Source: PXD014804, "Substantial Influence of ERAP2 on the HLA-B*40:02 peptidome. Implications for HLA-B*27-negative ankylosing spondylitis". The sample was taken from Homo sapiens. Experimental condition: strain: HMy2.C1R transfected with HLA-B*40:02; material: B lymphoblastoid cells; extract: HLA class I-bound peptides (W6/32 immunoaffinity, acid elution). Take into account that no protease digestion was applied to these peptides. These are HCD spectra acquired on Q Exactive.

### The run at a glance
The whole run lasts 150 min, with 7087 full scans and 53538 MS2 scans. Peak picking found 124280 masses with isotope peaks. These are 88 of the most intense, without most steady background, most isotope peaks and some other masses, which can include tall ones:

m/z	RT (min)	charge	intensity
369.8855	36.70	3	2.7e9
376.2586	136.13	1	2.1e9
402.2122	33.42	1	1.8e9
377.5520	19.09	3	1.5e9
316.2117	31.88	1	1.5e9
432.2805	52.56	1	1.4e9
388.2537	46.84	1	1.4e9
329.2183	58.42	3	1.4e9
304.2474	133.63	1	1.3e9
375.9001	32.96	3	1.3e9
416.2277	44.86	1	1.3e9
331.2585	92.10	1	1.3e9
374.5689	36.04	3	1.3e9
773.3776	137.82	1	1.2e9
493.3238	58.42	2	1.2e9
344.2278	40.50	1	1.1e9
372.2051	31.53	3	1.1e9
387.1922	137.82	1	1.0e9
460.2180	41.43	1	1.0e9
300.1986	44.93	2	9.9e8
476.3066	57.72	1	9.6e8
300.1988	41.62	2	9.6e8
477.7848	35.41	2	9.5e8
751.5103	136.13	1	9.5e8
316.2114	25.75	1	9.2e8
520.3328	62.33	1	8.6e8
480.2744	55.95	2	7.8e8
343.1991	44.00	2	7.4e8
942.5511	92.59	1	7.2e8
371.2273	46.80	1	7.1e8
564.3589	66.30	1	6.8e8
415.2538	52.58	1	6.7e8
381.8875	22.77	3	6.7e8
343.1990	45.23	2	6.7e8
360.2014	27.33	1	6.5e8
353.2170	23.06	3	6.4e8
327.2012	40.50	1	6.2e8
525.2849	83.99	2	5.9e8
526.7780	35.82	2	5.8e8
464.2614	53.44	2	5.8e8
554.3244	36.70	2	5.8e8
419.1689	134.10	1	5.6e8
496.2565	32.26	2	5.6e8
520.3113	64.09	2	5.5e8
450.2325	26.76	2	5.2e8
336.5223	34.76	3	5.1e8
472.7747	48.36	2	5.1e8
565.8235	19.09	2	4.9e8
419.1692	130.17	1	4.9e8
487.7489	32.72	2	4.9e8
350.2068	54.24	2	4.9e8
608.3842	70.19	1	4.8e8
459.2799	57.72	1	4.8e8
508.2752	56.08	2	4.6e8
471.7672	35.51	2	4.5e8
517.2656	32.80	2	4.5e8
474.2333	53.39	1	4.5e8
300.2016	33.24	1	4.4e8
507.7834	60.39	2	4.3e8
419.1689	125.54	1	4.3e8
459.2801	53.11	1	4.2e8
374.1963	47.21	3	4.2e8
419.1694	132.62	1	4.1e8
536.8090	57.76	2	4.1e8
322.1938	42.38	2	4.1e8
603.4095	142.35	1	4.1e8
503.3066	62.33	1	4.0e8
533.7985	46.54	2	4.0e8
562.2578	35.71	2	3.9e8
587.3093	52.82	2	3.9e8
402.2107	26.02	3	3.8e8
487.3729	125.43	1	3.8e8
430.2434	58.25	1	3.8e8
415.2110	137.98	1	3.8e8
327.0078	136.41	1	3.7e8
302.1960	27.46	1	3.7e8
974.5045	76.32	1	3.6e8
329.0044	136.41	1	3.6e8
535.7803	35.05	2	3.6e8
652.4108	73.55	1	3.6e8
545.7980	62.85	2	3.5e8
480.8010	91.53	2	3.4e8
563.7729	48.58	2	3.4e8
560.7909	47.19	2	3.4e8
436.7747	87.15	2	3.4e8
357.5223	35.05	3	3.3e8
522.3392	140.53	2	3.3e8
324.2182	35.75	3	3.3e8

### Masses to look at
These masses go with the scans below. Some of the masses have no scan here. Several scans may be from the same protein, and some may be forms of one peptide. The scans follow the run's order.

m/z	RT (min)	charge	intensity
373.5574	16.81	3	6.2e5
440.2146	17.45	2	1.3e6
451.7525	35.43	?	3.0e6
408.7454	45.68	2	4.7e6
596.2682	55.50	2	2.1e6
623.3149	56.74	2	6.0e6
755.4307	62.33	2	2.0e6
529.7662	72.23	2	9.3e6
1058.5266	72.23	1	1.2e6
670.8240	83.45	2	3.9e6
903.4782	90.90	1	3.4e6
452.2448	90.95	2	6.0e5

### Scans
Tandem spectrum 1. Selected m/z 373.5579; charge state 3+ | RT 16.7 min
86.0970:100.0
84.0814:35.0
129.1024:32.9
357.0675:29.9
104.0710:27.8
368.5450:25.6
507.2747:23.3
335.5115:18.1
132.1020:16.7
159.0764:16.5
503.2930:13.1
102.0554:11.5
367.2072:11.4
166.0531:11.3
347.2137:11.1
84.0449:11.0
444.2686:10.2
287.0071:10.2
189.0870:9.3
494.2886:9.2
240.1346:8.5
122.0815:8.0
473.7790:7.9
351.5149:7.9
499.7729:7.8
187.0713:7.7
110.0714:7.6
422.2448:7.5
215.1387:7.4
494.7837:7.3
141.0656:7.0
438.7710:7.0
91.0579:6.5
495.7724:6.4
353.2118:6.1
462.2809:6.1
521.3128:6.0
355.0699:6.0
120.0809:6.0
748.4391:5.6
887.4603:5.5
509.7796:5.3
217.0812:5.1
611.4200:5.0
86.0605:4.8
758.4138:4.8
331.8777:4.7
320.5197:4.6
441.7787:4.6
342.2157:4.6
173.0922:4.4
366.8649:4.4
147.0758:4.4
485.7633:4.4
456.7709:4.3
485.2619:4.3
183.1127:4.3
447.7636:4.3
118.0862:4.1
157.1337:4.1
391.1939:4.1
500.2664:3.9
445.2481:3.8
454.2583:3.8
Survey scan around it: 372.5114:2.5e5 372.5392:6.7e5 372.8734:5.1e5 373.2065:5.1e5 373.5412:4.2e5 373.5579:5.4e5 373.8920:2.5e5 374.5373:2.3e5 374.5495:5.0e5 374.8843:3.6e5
Peak labels:
L/I immonium 86.0970
K-NH3 immonium 84.0814
y8^2+ 503.2930
E immonium 102.0554
y1 166.0531
E-H2O immonium 84.0449
y8-H2O^2+ 494.2886
y3 422.2448
a2 215.1387
y8-NH3^2+ 494.7837
y7^2+ 438.7710
y4 521.3128
y6 748.4391
Putative peptide: IEKNIVKKM[+15.9949] [very strong]
Source protein: Midasin (MDN1, Q9NU22)

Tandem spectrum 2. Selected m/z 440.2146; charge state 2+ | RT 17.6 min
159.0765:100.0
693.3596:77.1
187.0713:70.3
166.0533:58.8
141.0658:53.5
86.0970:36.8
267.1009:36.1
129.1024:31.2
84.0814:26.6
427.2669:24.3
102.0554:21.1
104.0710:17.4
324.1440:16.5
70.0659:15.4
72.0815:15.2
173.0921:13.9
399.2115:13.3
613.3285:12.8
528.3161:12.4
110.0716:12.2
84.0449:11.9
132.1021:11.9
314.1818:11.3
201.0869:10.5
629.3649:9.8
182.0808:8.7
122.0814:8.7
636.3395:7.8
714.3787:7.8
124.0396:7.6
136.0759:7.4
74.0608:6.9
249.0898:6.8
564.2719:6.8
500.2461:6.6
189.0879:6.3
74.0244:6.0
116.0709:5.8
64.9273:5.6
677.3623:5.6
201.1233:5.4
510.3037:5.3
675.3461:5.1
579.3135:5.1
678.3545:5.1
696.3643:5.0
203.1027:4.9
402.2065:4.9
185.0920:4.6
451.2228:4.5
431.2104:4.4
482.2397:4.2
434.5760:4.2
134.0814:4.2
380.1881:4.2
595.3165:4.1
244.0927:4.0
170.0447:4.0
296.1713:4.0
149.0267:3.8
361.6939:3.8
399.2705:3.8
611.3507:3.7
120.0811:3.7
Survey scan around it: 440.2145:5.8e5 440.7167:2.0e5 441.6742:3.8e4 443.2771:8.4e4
Peak labels:
a2 159.0765
y7 693.3596
b2 187.0713
y1 166.0533
L/I immonium 86.0970
y2 267.1009
K-NH3 immonium 84.0814
E immonium 102.0554
b7 613.3285
E-H2O immonium 84.0449
internal GGKA 314.1818
y7-CH4SO 629.3649
y6 636.3395
b8 714.3787
T immonium 74.0608
y2-H2O 249.0898
b6 500.2461
y7-H2O 675.3461
y5 579.3135
b8-H2O 696.3643
y2-CH4SO 203.1027
y4 451.2228
parent-H2O^2+ 431.2104
b6-H2O 482.2397
y3 380.1881
b7-H2O 595.3165
b3 244.0927
Putative peptide: GEGGKAITM[+15.9949] [very strong]
Source protein: Midasin (MDN1, Q9NU22)

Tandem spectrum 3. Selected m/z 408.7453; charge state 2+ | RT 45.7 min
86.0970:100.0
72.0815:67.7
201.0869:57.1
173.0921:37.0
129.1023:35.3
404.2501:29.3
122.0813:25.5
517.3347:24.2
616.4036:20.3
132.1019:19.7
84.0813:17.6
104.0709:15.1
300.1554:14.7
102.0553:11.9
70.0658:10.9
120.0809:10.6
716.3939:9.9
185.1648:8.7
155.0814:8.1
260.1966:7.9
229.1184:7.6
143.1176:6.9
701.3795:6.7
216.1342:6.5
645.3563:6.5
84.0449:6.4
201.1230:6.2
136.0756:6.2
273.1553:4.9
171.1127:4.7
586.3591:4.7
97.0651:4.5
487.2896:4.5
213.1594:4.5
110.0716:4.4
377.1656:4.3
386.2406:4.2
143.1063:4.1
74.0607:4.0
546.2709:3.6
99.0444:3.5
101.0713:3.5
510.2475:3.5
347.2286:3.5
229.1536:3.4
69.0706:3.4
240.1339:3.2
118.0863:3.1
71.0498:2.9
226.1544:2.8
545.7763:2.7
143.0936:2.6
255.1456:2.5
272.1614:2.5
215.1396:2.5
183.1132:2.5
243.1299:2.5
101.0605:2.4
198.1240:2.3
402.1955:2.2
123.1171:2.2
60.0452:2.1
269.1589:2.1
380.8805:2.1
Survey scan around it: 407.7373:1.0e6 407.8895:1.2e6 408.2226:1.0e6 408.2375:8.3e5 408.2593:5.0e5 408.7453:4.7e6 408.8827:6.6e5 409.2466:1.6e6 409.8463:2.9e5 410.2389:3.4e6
Peak labels:
L/I immonium 86.0970
V immonium 72.0815
b2 201.0869
a2 173.0921
y4 404.2501
y5 517.3347
y6 616.4036
y1 132.1019
K-NH3 immonium 84.0813
b3 300.1554
E immonium 102.0553
internal VI-CO 185.1648
y2 260.1966
internal EV 229.1184
internal IG-CO 143.1176
internal SK 216.1342
E-H2O immonium 84.0449
internal EV-CO 201.1230
internal GSK 273.1553
internal IG 171.1127
internal VI 213.1594
y4-H2O 386.2406
y3 347.2286
internal GSK-H2O 255.1456
a3 272.1614
internal SK-H2O 198.1240
S immonium 60.0452
Putative peptide: AEVIGSKL [very strong]
Source protein: Midasin (MDN1, Q9NU22)

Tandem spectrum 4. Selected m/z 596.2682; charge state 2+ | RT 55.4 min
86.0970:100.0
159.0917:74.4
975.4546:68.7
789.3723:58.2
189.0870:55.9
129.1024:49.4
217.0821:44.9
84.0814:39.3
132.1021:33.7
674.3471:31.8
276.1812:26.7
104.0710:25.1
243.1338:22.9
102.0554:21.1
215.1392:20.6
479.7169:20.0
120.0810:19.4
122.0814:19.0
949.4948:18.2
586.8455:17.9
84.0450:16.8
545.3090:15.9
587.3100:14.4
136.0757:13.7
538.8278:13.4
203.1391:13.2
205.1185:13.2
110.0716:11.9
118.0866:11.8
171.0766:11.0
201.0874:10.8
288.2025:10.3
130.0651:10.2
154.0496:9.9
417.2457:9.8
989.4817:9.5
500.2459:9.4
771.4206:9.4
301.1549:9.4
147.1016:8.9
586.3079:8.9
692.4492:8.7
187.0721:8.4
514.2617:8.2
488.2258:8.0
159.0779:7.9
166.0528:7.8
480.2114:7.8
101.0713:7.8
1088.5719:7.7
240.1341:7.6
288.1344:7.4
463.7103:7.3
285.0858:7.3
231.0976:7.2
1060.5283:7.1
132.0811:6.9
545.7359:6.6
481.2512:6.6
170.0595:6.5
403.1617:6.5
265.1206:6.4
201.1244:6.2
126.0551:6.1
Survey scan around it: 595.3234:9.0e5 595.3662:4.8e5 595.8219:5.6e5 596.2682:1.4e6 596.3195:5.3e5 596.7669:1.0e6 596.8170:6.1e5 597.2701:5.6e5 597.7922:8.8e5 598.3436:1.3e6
Peak labels:
L/I immonium 86.0970
W immonium 159.0917
y7 975.4546
y6 789.3723
a2 189.0870
b2 217.0821
y1 132.1021
y5 674.3471
E immonium 102.0554
y7-NH3^2+ 479.7169
E-H2O immonium 84.0450
y4 545.3090
y2 288.2025
y3 417.2457
y7^2+ 488.2258
Q immonium 101.0713
b3 403.1617
Putative peptide: SEWDEQERI [very strong]
Source protein: Midasin (MDN1, Q9NU22)

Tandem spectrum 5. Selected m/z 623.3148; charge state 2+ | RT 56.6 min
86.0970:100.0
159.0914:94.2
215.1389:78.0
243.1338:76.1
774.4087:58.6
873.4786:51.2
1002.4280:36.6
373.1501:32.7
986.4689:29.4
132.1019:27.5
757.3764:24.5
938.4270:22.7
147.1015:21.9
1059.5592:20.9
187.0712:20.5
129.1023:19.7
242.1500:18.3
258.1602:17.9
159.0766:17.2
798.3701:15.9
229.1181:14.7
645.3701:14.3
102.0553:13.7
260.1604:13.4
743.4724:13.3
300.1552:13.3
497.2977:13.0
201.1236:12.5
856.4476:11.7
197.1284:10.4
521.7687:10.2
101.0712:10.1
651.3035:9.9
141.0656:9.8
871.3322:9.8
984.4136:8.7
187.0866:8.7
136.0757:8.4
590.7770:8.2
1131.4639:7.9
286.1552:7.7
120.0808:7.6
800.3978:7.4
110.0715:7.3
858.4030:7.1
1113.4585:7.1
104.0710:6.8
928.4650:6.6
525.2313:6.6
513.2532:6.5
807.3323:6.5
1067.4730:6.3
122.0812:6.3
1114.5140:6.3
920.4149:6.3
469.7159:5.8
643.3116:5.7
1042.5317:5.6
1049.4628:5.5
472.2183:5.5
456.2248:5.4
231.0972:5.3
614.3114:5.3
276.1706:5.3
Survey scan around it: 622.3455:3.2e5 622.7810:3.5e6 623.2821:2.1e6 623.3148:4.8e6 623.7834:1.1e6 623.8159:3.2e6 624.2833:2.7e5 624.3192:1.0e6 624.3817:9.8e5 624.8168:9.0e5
Peak labels:
L/I immonium 86.0970
W immonium 159.0914
y2-NH3 243.1338
y6 774.4087
y7 873.4786
b3 373.1501
b8 986.4689
y1 132.1019
y8 1059.5592
b2 187.0712
y2-H2O 242.1500
internal WV-CO 258.1602
a2 159.0766
internal VE 229.1181
y5 645.3701
E immonium 102.0553
y2 260.1604
internal VE-CO 201.1236
y7-NH3 856.4476
y8-NH3^2+ 521.7687
Q immonium 101.0712
internal WV 286.1552
b7 858.4030
y8-NH3 1042.5317
b4 472.2183
parent-H2O^2+ 614.3114
Putative peptide: GEWVERTQQL [very strong]
Source protein: Midasin (MDN1, Q9NU22)

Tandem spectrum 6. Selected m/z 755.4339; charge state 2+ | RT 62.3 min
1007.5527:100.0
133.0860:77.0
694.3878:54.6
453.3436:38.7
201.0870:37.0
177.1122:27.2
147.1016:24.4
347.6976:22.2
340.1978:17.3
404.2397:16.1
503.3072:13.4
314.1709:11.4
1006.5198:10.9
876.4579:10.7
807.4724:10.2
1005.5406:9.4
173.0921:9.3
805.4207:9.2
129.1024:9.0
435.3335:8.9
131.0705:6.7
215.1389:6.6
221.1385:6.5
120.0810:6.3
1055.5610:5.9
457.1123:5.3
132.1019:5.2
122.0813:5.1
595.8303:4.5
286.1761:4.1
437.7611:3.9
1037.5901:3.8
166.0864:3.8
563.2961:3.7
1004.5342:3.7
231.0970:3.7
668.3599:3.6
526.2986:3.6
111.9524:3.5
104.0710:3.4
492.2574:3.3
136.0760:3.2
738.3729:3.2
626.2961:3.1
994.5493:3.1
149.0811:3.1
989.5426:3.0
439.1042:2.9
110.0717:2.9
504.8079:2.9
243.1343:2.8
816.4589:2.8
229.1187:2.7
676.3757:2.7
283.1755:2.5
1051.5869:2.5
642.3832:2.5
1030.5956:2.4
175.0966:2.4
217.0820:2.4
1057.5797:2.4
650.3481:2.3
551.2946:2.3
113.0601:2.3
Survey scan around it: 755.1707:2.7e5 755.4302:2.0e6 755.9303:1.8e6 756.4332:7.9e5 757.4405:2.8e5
Peak labels: none
Putative peptide: unidentified

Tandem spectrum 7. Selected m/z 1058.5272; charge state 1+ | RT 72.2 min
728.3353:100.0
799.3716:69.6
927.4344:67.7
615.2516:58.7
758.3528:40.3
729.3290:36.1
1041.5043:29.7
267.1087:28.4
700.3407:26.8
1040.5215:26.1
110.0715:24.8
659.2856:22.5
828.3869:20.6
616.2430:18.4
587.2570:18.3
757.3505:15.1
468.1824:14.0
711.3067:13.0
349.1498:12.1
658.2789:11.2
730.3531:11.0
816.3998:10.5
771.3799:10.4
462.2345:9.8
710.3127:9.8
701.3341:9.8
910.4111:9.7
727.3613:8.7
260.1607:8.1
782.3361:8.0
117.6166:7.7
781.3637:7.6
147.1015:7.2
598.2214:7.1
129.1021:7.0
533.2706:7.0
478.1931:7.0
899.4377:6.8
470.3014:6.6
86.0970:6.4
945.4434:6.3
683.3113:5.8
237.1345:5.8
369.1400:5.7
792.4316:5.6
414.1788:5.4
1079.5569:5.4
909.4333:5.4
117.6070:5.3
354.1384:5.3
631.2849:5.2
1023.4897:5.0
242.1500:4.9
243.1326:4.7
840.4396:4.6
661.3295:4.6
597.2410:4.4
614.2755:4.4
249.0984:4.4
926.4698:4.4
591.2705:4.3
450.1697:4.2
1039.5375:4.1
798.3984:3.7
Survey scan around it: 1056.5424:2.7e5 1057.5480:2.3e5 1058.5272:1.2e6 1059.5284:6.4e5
Peak labels:
b6 728.3353
b7 799.3716
b8 927.4344
b5 615.2516
parent-NH3 1041.5043
b2 267.1087
a6 700.3407
parent-H2O 1040.5215
H immonium 110.0715
a5 587.2570
b4 468.1824
b6-NH3 711.3067
internal SNF 349.1498
a7 771.3799
internal SNFI 462.2345
b8-NH3 910.4111
y2 260.1607
b7-H2O 781.3637
b5-NH3 598.2214
internal ESNF 478.1931
a8 899.4377
L/I immonium 86.0970
y7 792.4316
b3 354.1384
y2-H2O 242.1500
b5-H2O 597.2410
b4-H2O 450.1697
Putative peptide: HESNFIAQL [very strong]
Source protein: Midasin (MDN1, Q9NU22)

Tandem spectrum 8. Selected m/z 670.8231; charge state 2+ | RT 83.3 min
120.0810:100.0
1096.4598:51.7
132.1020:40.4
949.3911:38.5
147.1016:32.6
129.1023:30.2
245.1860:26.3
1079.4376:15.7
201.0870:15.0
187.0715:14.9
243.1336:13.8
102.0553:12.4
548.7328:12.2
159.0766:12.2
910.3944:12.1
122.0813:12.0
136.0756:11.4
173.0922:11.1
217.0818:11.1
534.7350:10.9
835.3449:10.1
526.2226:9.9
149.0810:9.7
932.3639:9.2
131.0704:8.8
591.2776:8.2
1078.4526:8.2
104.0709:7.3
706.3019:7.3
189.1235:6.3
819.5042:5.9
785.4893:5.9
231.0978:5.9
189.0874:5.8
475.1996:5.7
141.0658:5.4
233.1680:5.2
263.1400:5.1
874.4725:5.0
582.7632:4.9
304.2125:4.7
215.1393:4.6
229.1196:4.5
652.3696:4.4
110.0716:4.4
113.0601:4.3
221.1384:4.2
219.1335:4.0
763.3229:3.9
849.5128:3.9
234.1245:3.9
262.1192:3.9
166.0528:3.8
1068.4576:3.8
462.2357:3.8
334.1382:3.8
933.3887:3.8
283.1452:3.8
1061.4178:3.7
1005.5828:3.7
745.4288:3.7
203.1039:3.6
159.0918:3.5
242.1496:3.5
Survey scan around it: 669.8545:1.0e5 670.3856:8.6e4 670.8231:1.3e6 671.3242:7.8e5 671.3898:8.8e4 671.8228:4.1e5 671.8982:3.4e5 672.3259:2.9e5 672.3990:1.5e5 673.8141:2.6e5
Peak labels:
F immonium 120.0810
b9 1096.4598
y1 132.1020
b8 949.3911
y2 245.1860
b9-NH3 1079.4376
b2 187.0715
E immonium 102.0553
b9^2+ 548.7328
a2 159.0766
b7 835.3449
b8-NH3 932.3639
b5 591.2776
b9-H2O 1078.4526
b6 706.3019
b8^2+ 475.1996
internal NF-CO 234.1245
internal NF 262.1192
a9 1068.4576
b4 462.2357
Putative peptide: GEKFEDENFIL [very strong]
Source protein: Peptidyl-prolyl cis-trans isomerase A (PPIA, P62937)

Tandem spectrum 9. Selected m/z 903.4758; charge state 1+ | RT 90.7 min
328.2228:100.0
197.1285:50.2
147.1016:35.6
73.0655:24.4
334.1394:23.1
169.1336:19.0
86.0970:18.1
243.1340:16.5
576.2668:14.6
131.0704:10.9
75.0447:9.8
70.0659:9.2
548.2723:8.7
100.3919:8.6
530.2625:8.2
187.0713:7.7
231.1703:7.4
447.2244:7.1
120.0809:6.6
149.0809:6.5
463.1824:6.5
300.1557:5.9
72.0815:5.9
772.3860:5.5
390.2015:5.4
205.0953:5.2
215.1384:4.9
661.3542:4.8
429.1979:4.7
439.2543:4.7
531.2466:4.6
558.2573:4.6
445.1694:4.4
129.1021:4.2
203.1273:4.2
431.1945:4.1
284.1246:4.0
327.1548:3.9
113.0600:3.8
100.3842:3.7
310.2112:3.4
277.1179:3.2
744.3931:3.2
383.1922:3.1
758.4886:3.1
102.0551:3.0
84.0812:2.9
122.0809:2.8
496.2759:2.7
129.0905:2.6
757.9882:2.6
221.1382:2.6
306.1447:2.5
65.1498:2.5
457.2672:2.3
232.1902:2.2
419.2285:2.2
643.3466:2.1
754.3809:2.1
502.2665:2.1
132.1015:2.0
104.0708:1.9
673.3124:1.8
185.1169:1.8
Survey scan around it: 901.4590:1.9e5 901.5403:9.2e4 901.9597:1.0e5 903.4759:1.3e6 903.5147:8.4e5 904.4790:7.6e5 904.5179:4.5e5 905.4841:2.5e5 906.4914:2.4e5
Peak labels:
y3 328.2228
internal PV 197.1285
internal EFG 334.1394
internal PV-CO 169.1336
L/I immonium 86.0970
b2 243.1340
b5 576.2668
P immonium 70.0659
a5 548.2723
internal GE 187.0713
y2 231.1703
b4 447.2244
F immonium 120.0809
internal EFGE 463.1824
V immonium 72.0815
b7 772.3860
b3 390.2015
internal FG 205.0953
a2 215.1384
y6 661.3542
y4-H2O 439.2543
b5-H2O 558.2573
internal FGEP 431.1945
internal GEP 284.1246
y3-H2O 310.2112
internal EF 277.1179
a7 744.3931
internal GEPV 383.1922
E immonium 102.0551
y5-H2O 496.2759
y4 457.2672
a4 419.2285
y6-H2O 643.3466
b7-H2O 754.3809
y1 132.1015
b6 673.3124
Putative peptide: LEFGEPVL [strong]
Source protein: Midasin (MDN1, Q9NU22)

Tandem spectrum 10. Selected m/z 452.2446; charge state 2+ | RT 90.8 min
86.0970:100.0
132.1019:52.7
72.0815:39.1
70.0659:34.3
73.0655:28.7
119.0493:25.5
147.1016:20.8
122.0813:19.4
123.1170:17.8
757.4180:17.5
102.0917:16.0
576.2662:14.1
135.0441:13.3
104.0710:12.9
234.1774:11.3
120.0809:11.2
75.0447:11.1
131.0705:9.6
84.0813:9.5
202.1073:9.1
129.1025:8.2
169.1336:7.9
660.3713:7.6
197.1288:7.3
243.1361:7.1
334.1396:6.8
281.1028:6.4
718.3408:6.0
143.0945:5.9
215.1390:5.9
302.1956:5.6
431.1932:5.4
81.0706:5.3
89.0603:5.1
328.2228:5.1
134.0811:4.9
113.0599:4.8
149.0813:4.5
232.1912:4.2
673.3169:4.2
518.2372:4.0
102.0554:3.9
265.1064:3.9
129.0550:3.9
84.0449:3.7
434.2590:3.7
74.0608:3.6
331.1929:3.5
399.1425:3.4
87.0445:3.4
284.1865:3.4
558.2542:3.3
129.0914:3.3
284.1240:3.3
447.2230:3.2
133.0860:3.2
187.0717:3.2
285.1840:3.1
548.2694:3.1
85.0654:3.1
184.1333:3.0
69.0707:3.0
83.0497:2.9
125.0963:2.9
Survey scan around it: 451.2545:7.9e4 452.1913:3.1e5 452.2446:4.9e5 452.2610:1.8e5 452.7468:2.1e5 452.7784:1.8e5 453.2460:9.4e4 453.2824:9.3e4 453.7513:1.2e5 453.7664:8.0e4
Same neutral mass as scan 9, at another charge and at about the same time. The peaks in common include that scan's b2, b4, b5, b6, y1 and y3.
Peak labels:
L/I immonium 86.0970
y1 132.1019
V immonium 72.0815
P immonium 70.0659
b5 576.2662
F immonium 120.0809
internal PV-CO 169.1336
internal PV 197.1288
b2 243.1361
internal EFG 334.1396
a2 215.1390
internal FGEP 431.1932
y3 328.2228
b6 673.3169
E immonium 102.0554
E-H2O immonium 84.0449
b5-H2O 558.2542
internal GEP 284.1240
b4 447.2230
internal GE 187.0717
a5 548.2694
Putative peptide: LEFGEPVL [very strong]
Source protein: Midasin (MDN1, Q9NU22)

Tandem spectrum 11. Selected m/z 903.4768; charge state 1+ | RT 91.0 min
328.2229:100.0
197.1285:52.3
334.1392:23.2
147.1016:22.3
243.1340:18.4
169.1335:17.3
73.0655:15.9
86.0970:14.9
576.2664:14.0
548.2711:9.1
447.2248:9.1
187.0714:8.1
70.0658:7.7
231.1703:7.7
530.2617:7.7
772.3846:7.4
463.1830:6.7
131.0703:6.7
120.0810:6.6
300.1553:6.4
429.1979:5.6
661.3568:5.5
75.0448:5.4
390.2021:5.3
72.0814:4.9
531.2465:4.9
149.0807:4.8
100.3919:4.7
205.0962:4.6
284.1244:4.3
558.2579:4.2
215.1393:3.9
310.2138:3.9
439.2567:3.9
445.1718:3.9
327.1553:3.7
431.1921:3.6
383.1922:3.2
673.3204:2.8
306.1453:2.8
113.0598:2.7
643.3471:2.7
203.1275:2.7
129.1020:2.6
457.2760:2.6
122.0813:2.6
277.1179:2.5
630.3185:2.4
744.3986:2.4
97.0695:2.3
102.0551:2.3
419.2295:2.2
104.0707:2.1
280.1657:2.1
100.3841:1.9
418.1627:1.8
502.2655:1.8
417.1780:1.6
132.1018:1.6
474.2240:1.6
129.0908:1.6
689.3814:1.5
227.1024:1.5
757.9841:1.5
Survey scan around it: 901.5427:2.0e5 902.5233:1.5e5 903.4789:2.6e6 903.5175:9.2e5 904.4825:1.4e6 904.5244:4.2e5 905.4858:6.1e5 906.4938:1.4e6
The same precursor as scan 9 and at about the same time. Shared peaks include that scan's b4, b5, b6, b7, y1, y2, y3 and y6.
Peak labels:
y3 328.2229
internal PV 197.1285
internal EFG 334.1392
b2 243.1340
internal PV-CO 169.1335
L/I immonium 86.0970
b5 576.2664
a5 548.2711
b4 447.2248
internal GE 187.0714
P immonium 70.0658
y2 231.1703
b7 772.3846
internal EFGE 463.1830
F immonium 120.0810
y6 661.3568
b3 390.2021
V immonium 72.0814
internal FG 205.0962
internal GEP 284.1244
b5-H2O 558.2579
a2 215.1393
y3-H2O 310.2138
y4-H2O 439.2567
internal FGEP 431.1921
internal GEPV 383.1922
b6 673.3204
y6-H2O 643.3471
internal EF 277.1179
E immonium 102.0551
a4 419.2295
y1 132.1018
internal EP 227.1024
Putative peptide: LEFGEPVL [strong]
Source protein: Midasin (MDN1, Q9NU22)

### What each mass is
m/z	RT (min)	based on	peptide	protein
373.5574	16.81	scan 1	IEKNIVKKM[+15.9949]	MDN1
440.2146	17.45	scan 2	GEGGKAITM[+15.9949]	MDN1
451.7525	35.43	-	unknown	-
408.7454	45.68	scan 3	AEVIGSKL	MDN1
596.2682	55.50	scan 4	SEWDEQERI	MDN1
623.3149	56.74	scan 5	GEWVERTQQL	MDN1
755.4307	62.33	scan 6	unknown	-
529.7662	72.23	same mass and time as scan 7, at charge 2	HESNFIAQL	MDN1
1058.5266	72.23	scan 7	HESNFIAQL	MDN1
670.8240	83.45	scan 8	GEKFEDENFIL	PPIA
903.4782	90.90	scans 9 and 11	LEFGEPVL	MDN1
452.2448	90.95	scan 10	LEFGEPVL	MDN1

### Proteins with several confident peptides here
- Scans 1, 2, 3, 4, 5, 7, 9, 10 and 11: 7 peptides of Midasin (MDN1, Q9NU22). These scans cover residues 594-601, 1380-1387, 1912-1920, 2160-2168, 3099-3108, 3533-3541 and 5076-5084 of its 5596 residues.